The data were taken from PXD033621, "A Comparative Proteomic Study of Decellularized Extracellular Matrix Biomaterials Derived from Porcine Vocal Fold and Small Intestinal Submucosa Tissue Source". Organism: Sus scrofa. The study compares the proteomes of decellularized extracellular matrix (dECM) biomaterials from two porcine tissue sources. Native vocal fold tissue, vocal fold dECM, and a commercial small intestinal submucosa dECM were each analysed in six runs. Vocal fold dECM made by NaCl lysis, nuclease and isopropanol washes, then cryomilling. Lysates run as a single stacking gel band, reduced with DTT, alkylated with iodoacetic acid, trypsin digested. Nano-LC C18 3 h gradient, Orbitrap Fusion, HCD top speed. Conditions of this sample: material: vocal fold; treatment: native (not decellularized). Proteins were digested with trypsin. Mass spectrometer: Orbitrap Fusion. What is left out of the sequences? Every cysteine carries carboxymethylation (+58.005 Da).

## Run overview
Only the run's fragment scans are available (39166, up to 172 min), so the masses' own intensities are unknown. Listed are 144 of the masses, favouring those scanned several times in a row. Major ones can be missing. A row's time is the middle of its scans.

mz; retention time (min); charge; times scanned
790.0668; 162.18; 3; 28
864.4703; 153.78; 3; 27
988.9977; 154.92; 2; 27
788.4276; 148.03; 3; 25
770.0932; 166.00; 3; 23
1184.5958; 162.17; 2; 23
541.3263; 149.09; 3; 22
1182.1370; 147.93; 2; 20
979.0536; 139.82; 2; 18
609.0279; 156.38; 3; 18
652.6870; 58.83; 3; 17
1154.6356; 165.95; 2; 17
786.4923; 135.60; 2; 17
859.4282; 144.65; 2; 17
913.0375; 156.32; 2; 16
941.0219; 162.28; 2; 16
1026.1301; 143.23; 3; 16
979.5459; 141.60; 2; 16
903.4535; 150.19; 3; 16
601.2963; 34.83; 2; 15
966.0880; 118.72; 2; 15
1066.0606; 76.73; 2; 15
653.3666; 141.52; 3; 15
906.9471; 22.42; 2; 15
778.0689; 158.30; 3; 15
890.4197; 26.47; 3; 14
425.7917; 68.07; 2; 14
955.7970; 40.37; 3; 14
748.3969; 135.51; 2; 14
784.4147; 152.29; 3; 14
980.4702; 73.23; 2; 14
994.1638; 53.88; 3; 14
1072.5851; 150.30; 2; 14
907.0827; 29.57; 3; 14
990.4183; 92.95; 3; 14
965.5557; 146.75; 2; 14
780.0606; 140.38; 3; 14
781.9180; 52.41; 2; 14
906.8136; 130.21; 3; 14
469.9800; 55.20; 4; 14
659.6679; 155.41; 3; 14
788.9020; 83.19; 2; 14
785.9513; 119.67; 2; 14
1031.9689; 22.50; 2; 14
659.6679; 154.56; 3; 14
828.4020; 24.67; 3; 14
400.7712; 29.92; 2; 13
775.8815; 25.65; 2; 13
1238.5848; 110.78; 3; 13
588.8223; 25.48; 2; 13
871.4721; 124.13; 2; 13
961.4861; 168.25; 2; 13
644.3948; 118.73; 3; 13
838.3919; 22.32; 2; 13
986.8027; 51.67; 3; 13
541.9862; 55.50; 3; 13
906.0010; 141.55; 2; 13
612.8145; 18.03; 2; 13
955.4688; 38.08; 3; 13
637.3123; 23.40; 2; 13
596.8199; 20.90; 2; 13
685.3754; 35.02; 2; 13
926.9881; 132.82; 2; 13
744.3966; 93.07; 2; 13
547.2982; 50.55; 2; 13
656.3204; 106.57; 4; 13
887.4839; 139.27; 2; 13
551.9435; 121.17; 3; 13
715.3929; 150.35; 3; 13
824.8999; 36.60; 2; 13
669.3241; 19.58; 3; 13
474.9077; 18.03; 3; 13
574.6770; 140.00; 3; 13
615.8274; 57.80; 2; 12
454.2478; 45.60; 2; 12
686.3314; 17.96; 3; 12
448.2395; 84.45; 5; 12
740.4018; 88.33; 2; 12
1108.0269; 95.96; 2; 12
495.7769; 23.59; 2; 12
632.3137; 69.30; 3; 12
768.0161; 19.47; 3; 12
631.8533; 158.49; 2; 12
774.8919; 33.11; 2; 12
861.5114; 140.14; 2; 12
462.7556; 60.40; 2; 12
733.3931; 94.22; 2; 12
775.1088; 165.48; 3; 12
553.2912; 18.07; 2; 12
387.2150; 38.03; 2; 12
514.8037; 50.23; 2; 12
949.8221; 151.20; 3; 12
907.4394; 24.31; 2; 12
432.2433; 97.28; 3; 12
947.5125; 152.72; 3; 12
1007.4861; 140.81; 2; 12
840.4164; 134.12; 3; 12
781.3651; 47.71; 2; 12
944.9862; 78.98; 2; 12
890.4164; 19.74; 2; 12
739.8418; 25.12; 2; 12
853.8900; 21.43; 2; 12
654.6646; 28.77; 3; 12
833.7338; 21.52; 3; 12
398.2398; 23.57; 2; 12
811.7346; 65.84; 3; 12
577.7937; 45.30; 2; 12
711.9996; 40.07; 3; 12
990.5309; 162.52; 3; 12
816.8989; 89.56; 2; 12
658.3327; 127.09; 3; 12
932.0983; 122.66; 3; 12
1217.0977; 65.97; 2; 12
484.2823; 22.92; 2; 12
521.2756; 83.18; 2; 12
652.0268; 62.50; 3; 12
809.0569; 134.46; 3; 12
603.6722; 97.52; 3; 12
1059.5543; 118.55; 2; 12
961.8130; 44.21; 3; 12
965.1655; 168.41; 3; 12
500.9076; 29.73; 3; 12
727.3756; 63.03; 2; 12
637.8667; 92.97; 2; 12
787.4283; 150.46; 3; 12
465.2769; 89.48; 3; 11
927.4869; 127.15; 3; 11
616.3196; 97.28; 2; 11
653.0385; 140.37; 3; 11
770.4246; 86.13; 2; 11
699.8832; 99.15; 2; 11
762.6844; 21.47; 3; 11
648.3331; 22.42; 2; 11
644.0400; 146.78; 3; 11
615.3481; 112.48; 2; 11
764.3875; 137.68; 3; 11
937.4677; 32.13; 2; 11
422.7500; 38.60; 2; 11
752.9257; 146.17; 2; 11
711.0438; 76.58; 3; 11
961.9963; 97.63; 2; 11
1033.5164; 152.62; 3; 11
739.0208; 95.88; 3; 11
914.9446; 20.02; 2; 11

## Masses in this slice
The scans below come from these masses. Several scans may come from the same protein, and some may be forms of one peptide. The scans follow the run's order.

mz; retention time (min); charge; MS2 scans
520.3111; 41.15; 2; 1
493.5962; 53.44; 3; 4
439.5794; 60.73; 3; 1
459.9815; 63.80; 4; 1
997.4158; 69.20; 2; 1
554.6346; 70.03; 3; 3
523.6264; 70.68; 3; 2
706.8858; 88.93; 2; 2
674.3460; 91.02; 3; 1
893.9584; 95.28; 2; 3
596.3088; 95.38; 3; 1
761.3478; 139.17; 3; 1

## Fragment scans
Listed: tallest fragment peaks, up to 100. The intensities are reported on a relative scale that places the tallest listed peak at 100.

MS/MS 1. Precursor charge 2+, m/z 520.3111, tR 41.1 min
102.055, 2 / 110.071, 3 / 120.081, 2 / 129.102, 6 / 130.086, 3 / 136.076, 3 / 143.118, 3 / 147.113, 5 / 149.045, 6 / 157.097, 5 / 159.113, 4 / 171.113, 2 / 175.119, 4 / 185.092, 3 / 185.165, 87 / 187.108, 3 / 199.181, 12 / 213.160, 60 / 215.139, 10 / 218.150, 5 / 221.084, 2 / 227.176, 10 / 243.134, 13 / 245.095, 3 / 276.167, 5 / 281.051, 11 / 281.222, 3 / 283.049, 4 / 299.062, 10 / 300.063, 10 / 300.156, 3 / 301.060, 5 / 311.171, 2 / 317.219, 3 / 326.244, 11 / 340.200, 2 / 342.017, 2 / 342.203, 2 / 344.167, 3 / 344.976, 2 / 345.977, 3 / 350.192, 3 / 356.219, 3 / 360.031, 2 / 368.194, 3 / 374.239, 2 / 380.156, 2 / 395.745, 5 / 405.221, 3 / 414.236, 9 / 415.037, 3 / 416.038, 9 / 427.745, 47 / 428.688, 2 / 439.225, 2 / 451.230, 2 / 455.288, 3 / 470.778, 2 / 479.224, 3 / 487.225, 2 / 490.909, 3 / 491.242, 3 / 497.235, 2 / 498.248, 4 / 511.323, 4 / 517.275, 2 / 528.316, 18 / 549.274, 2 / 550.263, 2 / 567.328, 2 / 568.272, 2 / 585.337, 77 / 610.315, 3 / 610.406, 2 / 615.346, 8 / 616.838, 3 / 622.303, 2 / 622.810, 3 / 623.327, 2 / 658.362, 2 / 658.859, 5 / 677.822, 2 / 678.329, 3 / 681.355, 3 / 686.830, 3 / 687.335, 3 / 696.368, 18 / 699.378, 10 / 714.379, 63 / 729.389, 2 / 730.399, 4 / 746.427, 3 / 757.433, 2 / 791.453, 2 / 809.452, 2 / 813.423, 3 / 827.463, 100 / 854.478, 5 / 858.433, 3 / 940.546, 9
Putative peptide: VLLEGPGGVAK
Probability: 0.99
Not ruled out: none
From: Aspartyl/asparaginyl beta-hydroxylase (ASPH, A0A8D0RSK1)
Fragment ions: y1 = 147.113, y2 = 218.150, y3 = 317.219, y4 = 374.239, y6 = 528.316, y7 = 585.337, y8 = 714.379, y9 = 827.463, y9 2+ = 414.236, y10 = 940.546, y10 2+ = 470.778, b2 = 213.160, b3 = 326.244, b4 = 455.288, y1-H2O = 129.102, y1-NH3 = 130.086, y8-H2O = 696.368, y9-H2O = 809.452, a2 = 185.165, int VA-CO = 143.118, int GV = 157.097, int VA = 171.113, int LL-CO = 199.181, int LE-CO = 215.139, int LL = 227.176, int LE = 243.134, int LEG = 300.156, int PGGV = 311.171, int LLE = 356.219, imm E = 102.055

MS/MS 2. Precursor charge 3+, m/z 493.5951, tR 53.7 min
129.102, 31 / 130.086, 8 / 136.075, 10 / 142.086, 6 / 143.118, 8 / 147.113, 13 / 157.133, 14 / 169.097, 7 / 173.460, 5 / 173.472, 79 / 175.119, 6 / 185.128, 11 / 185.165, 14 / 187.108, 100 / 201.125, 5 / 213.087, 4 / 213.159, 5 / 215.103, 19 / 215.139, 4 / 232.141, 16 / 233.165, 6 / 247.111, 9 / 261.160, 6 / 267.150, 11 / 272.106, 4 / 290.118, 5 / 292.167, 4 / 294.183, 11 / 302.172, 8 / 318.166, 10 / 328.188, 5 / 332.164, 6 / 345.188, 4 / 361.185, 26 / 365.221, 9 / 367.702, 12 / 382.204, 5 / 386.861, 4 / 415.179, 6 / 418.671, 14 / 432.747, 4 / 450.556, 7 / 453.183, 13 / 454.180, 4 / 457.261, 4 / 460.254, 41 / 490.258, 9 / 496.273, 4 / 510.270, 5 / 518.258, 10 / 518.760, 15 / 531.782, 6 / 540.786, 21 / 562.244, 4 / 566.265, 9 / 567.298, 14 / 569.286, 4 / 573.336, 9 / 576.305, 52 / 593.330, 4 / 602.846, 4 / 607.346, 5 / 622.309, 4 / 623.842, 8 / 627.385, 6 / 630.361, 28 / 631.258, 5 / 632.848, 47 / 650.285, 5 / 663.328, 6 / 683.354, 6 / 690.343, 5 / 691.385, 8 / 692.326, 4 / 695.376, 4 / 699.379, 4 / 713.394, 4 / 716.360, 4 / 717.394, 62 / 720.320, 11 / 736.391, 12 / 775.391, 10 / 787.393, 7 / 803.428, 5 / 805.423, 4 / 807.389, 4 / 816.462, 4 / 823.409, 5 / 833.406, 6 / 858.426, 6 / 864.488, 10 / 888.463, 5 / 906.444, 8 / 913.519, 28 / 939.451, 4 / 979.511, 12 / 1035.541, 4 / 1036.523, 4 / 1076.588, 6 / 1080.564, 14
Putative peptide: ICKYPVSGLVEGR
Probability: 0.99
Not ruled out: none
From: Myomesin 2 (MYOM2, A0A8D1E6J6)
Fragment ions: y1 = 175.119, y2 = 232.141, y3 = 361.185, y4 = 460.254, y5 = 573.336, y6 = 630.361, y7 = 717.394, y8 = 816.462, y9 = 913.519, y9 2+ = 457.261, y10 = 1076.588, y11 2+ = 602.846, y12 2+ = 683.354, b4 = 566.265, b5 = 663.328, b5 2+ = 332.164, b8 = 906.444, b9 2+ = 510.270, y7-H2O = 699.379, a2 = 247.111, int CKY = 453.183, imm Y = 136.075
Likely also present: DVIATDKEEIAFK (3+, m/z 493.60): y1 = 147.113, b2 = 215.103, y2 = 294.183, b3 = 328.188, y3 = 365.221, y5 = 607.346, y6 = 736.391, y7 = 864.488, y8 = 979.511, y9 = 1080.564

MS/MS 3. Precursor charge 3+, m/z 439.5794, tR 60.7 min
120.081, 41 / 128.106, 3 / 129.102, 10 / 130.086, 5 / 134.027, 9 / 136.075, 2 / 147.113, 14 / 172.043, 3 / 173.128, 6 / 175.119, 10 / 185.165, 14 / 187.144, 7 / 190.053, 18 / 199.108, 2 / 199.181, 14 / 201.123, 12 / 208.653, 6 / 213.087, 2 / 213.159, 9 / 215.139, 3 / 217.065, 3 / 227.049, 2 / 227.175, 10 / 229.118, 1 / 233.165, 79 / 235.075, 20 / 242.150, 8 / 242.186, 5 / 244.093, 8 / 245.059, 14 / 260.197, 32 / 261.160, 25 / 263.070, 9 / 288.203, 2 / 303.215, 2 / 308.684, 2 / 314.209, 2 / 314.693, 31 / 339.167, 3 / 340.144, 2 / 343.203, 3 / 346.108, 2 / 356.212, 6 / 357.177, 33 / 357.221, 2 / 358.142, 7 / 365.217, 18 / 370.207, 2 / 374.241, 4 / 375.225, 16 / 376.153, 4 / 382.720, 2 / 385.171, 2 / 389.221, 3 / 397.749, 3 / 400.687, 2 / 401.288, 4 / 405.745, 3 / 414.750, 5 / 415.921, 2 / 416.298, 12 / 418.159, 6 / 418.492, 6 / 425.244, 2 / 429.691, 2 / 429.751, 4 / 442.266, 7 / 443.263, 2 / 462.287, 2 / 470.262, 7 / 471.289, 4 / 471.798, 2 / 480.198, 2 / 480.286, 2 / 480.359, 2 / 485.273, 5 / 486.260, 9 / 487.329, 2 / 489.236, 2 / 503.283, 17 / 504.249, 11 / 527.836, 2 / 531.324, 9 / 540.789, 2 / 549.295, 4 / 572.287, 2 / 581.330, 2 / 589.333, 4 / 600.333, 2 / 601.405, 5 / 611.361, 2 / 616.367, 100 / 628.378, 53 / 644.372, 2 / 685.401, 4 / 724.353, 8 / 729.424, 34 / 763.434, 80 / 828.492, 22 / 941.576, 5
Putative peptide: CTLLVTPDLKR
Probability: 0.99
Not ruled out: none
From: Myomesin 2 (MYOM2, A0A8D1E6J6)
Fragment ions: y1 = 175.119, y2 = 303.215, y3 = 416.298, y3 2+ = 208.653, y4 = 531.324, y5 = 628.378, y5 2+ = 314.693, y6 = 729.424, y6 2+ = 365.217, y7 = 828.492, y7 2+ = 414.750, y8 = 941.576, y8 2+ = 471.289, y9 2+ = 527.836, b2 = 263.070, b3 = 376.153, b4 = 489.236, y6-H2O 2+ = 356.212, y7-H2O 2+ = 405.745, y8-H2O 2+ = 462.287, b2-H2O = 245.059, b3-H2O = 358.142, a1 = 134.027, a2 = 235.075, int LVT = 314.209

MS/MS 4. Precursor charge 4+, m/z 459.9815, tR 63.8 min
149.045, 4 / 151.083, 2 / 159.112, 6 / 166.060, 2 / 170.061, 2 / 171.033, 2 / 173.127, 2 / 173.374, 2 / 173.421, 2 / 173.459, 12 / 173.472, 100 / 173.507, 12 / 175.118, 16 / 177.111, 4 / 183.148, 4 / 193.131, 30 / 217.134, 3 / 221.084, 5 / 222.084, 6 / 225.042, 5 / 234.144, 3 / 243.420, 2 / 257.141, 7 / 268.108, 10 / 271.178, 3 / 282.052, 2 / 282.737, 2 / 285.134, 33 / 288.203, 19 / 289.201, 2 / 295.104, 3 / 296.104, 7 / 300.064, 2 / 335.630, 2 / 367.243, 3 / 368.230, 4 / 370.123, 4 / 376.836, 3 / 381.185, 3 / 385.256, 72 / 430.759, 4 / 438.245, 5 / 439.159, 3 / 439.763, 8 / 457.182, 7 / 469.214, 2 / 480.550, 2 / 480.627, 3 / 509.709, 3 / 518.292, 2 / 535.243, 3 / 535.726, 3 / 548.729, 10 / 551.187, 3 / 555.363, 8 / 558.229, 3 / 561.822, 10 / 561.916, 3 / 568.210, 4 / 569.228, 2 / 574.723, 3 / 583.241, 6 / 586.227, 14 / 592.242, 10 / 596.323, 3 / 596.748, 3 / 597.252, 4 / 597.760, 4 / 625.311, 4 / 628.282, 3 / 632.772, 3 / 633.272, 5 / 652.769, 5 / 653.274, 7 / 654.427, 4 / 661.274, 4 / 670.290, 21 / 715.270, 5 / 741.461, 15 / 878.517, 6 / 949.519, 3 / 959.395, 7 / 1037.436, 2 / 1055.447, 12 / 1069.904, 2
Putative peptide: FHGDEEPFHSVGLPIR
Probability: 0.99
Not ruled out: none
From: Myomesin 2 (MYOM2, A0A8D1E6J6)
Fragment ions: y1 = 175.118, y2 = 288.203, y3 = 385.256, y3 2+ = 193.131, y5 = 555.363, y6 = 654.427, y7 = 741.461, y8 = 878.517, y8 2+ = 439.763, y10 2+ = 561.822, b2 = 285.134, b4 = 457.182, b5 = 586.227, b6 = 715.270, b8 = 959.395, b9 2+ = 548.729, b10 2+ = 592.242, b12 2+ = 670.290, y2-NH3 = 271.178, y3-H2O = 367.243, y3-NH3 = 368.230, y8-H2O 2+ = 430.759, b5-H2O = 568.210, b10-H2O 2+ = 583.241, b11-H2O 2+ = 632.772, b12-H2O 2+ = 661.274, a2 = 257.141, a5 = 558.229, int HSVG = 381.185, int HGDE = 439.159, int PFHSVG = 625.311

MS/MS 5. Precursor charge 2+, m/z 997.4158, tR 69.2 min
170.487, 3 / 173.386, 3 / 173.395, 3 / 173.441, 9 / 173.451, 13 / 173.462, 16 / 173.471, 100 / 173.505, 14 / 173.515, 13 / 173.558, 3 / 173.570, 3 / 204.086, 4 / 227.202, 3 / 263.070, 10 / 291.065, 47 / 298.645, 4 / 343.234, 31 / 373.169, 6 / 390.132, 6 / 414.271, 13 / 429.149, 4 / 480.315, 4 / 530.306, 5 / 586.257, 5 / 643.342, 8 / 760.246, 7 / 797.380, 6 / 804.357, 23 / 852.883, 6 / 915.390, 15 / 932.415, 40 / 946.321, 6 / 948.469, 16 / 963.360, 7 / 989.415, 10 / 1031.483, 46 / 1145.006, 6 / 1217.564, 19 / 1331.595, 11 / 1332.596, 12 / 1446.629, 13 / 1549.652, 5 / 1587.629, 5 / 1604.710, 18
Putative peptide: CEVGTDNWVQCNDAPVK
Probability: 0.99
Not ruled out: none
From: Myomesin 2 (MYOM2, A0A8D1E6J6)
Fragment ions: y3 = 343.234, y4 = 414.271, y6 = 643.342, y7 = 804.357, y8 = 932.415, y9 = 1031.483, y10 = 1217.564, y11 = 1331.595, y12 = 1446.629, y14 = 1604.710, b2 = 291.065, b3 = 390.132, b8 = 963.360, y8-NH3 = 915.390, b7-NH3 = 760.246, b8-NH3 = 946.321, a2 = 263.070, int VGTD = 373.169, y11 iso1 = 1332.596

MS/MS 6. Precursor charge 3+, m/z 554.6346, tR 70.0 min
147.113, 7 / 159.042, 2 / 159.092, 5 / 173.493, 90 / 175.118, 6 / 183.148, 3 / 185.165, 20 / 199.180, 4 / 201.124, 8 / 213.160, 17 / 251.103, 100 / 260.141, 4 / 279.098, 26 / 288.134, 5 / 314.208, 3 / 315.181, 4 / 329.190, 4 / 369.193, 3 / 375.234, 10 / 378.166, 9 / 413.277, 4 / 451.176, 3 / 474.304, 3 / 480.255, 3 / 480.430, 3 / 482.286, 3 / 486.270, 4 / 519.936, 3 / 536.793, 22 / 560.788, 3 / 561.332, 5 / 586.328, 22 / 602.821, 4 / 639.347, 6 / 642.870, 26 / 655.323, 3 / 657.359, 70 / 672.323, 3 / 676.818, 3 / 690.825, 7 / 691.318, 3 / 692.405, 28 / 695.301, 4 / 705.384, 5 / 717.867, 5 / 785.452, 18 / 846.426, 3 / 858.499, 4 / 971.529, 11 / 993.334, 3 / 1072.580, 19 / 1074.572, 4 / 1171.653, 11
Putative peptide: DYVIVTWKPPNTTK
Probability: 0.99
Not ruled out: none
From: Myomesin 2 (MYOM2, A0A8D1E6J6)
Fragment ions: y1 = 147.113, y6 = 657.359, y7 = 785.452, y8 = 971.529, y8 2+ = 486.270, y9 = 1072.580, y9 2+ = 536.793, y10 = 1171.653, y10 2+ = 586.328, y11 2+ = 642.870, y12 2+ = 692.405, b2 = 279.098, b3 = 378.166, y6-H2O = 639.347, a2 = 251.103, int VI-CO = 185.165, int VT = 201.124, int VI = 213.160, int TW-CO = 260.141, int TW = 288.134, int IVT = 314.208, int WK = 315.181, int VIVT = 413.277, imm W = 159.092

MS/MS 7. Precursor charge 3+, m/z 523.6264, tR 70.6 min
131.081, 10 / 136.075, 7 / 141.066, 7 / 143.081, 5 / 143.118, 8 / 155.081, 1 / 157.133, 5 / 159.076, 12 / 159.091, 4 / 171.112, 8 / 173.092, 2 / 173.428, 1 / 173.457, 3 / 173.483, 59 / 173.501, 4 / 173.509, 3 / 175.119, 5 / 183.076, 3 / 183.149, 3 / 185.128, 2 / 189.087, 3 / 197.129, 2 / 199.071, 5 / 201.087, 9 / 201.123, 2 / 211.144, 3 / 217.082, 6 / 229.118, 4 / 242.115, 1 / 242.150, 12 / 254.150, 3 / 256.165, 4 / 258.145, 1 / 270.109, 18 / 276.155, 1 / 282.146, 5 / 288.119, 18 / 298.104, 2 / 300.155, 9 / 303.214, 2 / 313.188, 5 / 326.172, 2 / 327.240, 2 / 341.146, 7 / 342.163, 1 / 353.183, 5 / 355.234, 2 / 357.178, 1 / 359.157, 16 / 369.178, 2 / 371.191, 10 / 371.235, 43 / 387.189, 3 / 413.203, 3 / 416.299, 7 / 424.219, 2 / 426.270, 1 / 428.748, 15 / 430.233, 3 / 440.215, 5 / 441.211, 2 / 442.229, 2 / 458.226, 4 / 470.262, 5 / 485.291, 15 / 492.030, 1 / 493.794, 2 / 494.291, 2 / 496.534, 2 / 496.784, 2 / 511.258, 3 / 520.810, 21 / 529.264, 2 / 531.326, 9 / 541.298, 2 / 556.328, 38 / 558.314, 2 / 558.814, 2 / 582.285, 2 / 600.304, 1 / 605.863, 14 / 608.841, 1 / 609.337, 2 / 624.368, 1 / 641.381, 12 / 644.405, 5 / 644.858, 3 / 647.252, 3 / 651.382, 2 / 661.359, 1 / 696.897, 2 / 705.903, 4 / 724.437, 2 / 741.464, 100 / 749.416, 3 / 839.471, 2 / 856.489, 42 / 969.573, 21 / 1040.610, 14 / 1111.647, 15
Putative peptide: ASEAVAALDPLDLKR
Probability: 0.99
Not ruled out: none
From: Myomesin 2 (MYOM2, A0A8D1E6J6)
Fragment ions: y1 = 175.119, y2 = 303.214, y3 = 416.299, y4 = 531.326, y5 = 644.405, y6 = 741.464, y6 2+ = 371.235, y7 = 856.489, y7 2+ = 428.748, y8 = 969.573, y8 2+ = 485.291, y9 = 1040.610, y9 2+ = 520.810, y10 = 1111.647, y10 2+ = 556.328, y11 2+ = 605.863, y12 2+ = 641.381, y13 2+ = 705.903, y14 2+ = 749.416, b2 = 159.076, b3 = 288.119, b4 = 359.157, b5 = 458.226, b6 = 529.264, b7 = 600.304, y6-NH3 = 724.437, y7-NH3 = 839.471, y13-H2O 2+ = 696.897, b2-H2O = 141.066, b3-H2O = 270.109, b4-H2O = 341.146, b5-H2O = 440.215, b7-H2O = 582.285, a2 = 131.081, a5 = 430.233, int AA = 143.081, int AV-CO = 143.118, int AL-CO = 157.133, int AV = 171.112, int EA-CO = 173.092, int EA-H2O = 183.076, int PL-CO = 183.149, int AL = 185.128, int SE-CO = 189.087, int SE-H2O = 199.071, int EA = 201.087, int LD-CO = 201.123, int PL = 211.144, int SE = 217.082, int LD = 229.118, int AVA = 242.150, int AAL = 256.165, int EAV-H2O = 282.146, int EAV = 300.155, int AVAA = 313.188, int LDP = 326.172, int VAAL = 355.234, int EAVA = 371.191, int SEAV = 387.189

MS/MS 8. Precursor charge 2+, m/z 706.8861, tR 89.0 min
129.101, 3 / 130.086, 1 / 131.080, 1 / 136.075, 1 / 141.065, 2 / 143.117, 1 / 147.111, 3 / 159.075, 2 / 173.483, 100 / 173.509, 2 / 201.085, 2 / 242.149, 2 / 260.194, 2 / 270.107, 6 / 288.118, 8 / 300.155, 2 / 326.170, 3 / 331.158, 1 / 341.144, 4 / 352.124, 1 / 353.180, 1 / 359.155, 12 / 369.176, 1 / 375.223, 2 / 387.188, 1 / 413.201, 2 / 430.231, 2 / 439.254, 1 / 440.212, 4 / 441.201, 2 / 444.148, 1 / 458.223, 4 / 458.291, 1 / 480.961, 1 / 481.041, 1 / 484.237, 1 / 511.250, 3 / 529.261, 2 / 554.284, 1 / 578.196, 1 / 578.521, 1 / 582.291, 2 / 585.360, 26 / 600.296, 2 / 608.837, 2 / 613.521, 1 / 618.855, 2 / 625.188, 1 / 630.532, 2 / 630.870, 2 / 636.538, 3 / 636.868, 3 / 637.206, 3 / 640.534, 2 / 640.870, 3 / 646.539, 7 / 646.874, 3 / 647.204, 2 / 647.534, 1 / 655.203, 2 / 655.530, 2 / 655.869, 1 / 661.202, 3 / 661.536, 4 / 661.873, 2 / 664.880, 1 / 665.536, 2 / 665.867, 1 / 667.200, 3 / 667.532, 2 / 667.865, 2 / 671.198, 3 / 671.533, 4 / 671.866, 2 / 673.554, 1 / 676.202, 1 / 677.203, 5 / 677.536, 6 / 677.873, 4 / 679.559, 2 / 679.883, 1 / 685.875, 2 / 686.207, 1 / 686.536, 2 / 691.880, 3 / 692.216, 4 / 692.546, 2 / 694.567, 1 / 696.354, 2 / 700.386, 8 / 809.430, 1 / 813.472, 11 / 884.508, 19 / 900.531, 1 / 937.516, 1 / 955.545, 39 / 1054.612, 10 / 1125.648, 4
Against scan 7, this peptide measures about 156.10 Da lighter. Recurring here: scan 7's b2, b3, b4, b5, b6 and b7. Moved by the same mass: scan 7's y2 to 147.111 (y1 here), y3 to 260.194 (y2 here), y4 to 375.223 (y3 here), y6 to 585.360 (y5 here), y7 to 700.386 (y6 here).
Putative peptide: ASEAVAALDPLDLK
Probability: 0.99
Not ruled out: none
From: Myomesin 2 (MYOM2, A0A8D1E6J6)
Fragment ions: y1 = 147.111, y2 = 260.194, y3 = 375.223, y5 = 585.360, y6 = 700.386, y7 = 813.472, y8 = 884.508, y9 = 955.545, y10 = 1054.612, y11 = 1125.648, b2 = 159.075, b3 = 288.118, b4 = 359.155, b5 = 458.223, b6 = 529.261, b7 = 600.296, y1-H2O = 129.101, y1-NH3 = 130.086, b2-H2O = 141.065, b3-H2O = 270.107, b4-H2O = 341.144, b5-H2O = 440.212, b6-H2O = 511.250, b7-H2O = 582.291, a2 = 131.080, a4 = 331.158, a5 = 430.231, int EA = 201.085, int AVA = 242.149, int EAV = 300.155, int LDP = 326.170, int SEAV = 387.188, int LDPL = 439.254

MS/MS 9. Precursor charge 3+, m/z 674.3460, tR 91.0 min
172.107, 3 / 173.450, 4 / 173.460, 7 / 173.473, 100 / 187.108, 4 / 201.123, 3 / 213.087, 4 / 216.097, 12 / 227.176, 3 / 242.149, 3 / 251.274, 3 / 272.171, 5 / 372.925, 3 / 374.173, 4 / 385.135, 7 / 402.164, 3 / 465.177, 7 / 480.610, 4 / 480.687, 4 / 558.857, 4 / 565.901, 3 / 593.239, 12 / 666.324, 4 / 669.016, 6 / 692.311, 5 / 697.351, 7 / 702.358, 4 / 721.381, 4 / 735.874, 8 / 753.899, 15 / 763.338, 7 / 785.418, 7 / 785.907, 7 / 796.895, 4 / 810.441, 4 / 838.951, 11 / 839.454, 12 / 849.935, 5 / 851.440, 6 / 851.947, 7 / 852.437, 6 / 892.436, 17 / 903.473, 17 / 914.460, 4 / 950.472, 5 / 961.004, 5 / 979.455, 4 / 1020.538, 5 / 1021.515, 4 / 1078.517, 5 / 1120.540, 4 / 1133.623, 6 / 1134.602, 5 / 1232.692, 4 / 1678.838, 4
Putative peptide: TNEGILCVIKPLNYEEK
Probability: 0.99
Not ruled out: none
From: Desmocollin 2 (DSC2, A0A8D1HXR8)
Fragment ions: y7 = 892.436, y8 = 1020.538, y9 = 1133.623, y10 = 1232.692, y11 2+ = 697.351, y12 2+ = 753.899, y13 2+ = 810.441, y14 2+ = 838.951, y15 2+ = 903.473, b2 = 216.097, b4 = 402.164, b4-NH3 = 385.135, int LCV = 374.173, y14 2+ iso1 = 839.454

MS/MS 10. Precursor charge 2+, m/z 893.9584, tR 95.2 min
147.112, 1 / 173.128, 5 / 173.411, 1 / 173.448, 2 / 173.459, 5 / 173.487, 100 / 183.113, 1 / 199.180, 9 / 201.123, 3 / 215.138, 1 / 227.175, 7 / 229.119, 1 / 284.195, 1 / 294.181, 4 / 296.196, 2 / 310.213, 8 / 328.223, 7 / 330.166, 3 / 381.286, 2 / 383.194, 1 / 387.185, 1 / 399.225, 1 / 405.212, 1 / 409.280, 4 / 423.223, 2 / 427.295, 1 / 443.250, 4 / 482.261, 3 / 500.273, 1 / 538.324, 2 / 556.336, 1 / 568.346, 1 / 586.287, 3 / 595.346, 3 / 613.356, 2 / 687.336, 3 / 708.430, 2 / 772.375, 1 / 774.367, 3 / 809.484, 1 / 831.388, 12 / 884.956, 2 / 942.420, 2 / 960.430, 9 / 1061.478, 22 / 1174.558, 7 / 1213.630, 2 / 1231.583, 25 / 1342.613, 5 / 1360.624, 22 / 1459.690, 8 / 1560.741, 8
Putative peptide: ILTVEGLTEGSTYEFK
Probability: 0.99
Not ruled out: none
From: Myomesin 2 (MYOM2, A0A8D1E6J6)
Fragment ions: y1 = 147.112, y2 = 294.181, y3 = 423.223, y4 = 586.287, y5 = 687.336, y6 = 774.367, y7 = 831.388, y8 = 960.430, y9 = 1061.478, y10 = 1174.558, y11 = 1231.583, y12 = 1360.624, y13 = 1459.690, y14 = 1560.741, b2 = 227.175, b3 = 328.223, b4 = 427.295, b5 = 556.336, b6 = 613.356, y3-H2O = 405.212, y8-H2O = 942.420, y12-H2O = 1342.613, b3-H2O = 310.213, b4-H2O = 409.280, b5-H2O = 538.324, b6-H2O = 595.346, b7-H2O = 708.430, b8-H2O = 809.484, a2 = 199.180, prec-H2O 2+ = 884.956, int TV-CO = 173.128, int TV-H2O = 183.113, int TV = 201.123, int LT = 215.138, int VE = 229.119, int TVE = 330.166, int TVEG = 387.185, int VEGL = 399.225, int LTVE = 443.250

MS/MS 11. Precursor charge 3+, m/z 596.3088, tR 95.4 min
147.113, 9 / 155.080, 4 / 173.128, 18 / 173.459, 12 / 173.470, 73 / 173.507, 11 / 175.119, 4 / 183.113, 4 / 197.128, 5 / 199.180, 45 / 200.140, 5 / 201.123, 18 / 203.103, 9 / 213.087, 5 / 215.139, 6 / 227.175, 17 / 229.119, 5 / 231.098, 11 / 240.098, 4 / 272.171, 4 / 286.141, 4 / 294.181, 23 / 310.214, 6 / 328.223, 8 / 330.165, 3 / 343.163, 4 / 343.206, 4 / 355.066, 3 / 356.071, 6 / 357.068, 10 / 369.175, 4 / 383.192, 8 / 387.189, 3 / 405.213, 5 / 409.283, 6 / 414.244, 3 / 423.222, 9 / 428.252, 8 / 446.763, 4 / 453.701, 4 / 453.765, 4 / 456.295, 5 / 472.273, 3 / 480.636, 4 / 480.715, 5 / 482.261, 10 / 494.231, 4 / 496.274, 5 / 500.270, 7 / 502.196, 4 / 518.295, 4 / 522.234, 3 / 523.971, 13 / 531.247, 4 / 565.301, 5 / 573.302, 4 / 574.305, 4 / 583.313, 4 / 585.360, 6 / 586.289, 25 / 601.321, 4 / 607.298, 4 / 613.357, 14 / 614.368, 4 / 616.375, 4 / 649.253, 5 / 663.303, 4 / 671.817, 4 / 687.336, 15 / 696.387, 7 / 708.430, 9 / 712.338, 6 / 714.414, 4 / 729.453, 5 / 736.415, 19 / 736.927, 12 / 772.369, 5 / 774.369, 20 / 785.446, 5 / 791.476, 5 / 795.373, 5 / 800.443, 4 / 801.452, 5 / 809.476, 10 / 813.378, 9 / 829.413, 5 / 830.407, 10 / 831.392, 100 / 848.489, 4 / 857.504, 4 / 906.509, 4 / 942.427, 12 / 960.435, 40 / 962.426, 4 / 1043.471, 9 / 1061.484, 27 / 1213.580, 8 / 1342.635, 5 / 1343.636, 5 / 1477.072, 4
Same neutral mass as scan 10, in a different charge state and at about the same time. Shared peaks include scan 10's y2, y3, y4, y5, y6, y7, y8 and y9.
Putative peptide: ILTVEGLTEGSTYEFK
Probability: 0.99
Not ruled out: none
From: Myomesin 2 (MYOM2, A0A8D1E6J6)
Fragment ions: y1 = 147.113, y2 = 294.181, y3 = 423.222, y4 = 586.289, y5 = 687.336, y6 = 774.369, y7 = 831.392, y8 = 960.435, y8 2+ = 480.715, y9 = 1061.484, y9 2+ = 531.247, b2 = 227.175, b3 = 328.223, b6 = 613.357, y3-H2O = 405.213, y7-H2O = 813.378, y8-H2O = 942.427, y9-H2O = 1043.471, y9-H2O 2+ = 522.234, y11-H2O = 1213.580, y11-H2O 2+ = 607.298, y12-H2O = 1342.635, y12-H2O 2+ = 671.817, y14-NH3 2+ = 772.369, b3-H2O = 310.214, b4-H2O = 409.283, b7-H2O = 708.430, b8-H2O = 809.476, a2 = 199.180, a6 = 585.360, int TV-CO = 173.128, int TV-H2O = 183.113, int LT-H2O = 197.128, int TV = 201.123, int TE-CO = 203.103, int TE-H2O = 213.087, int LT = 215.139, int VE = 229.119, int TE = 231.098, int VEG = 286.141, int TVE = 330.165, int TVEG = 387.189, y12-H2O iso1 = 1343.636

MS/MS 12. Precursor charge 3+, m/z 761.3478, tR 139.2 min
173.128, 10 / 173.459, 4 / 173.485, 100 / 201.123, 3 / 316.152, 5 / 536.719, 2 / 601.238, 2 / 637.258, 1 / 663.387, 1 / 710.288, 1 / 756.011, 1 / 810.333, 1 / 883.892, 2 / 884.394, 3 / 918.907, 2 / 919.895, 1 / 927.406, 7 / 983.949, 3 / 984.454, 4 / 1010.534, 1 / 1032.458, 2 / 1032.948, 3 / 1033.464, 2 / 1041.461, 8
Putative peptide: SLDLSGQAFDEAFAEFQQLK, carrying a calcium ion in place of two protons (+37.947 Da) at an undetermined site
Probability: 0.40
Not ruled out: none
From: Myomesin 2 (MYOM2, A0A8D1E6J6), if the peptide is right
Fragment ions: y5 = 663.387, y8 = 1010.534, y15 2+ = 883.892, y16 2+ = 927.406, y17 2+ = 983.949, y18 2+ = 1041.461, b2 = 201.123, b3 = 316.152, y18-H2O 2+ = 1032.458, y18-NH3 2+ = 1032.948, a2 = 173.128, y15 2+ iso1 = 884.394, y17 2+ iso1 = 984.454

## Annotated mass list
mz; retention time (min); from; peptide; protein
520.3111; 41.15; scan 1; VLLEGPGGVAK; ASPH
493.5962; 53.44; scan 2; ICKYPVSGLVEGR; MYOM2
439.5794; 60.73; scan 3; CTLLVTPDLKR; MYOM2
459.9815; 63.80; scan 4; FHGDEEPFHSVGLPIR; MYOM2
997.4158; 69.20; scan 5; CEVGTDNWVQCNDAPVK; MYOM2
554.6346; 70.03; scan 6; DYVIVTWKPPNTTK; MYOM2
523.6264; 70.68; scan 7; ASEAVAALDPLDLKR; MYOM2
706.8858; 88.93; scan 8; ASEAVAALDPLDLK; MYOM2
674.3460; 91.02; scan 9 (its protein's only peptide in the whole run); TNEGILCVIKPLNYEEK; DSC2 (rests on one peptide)
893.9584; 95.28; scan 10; ILTVEGLTEGSTYEFK; MYOM2
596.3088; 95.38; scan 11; ILTVEGLTEGSTYEFK; MYOM2
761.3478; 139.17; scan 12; SLDLSGQAFDEAFAEFQQLK, carrying a calcium ion in place of two protons (+37.947 Da) at an undetermined site (only a guess); MYOM2, if the peptide is right

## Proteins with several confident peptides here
- Scans 2, 3, 4, 5, 6, 7, 8, 10 and 11: 8 peptides of Myomesin 2 (MYOM2, A0A8D1E6J6). These scans cover residues 271-286, 321-331, 419-432, 444-473, 493-507 and 791-806 of its 1484 residues. Scan 12 may belong here too.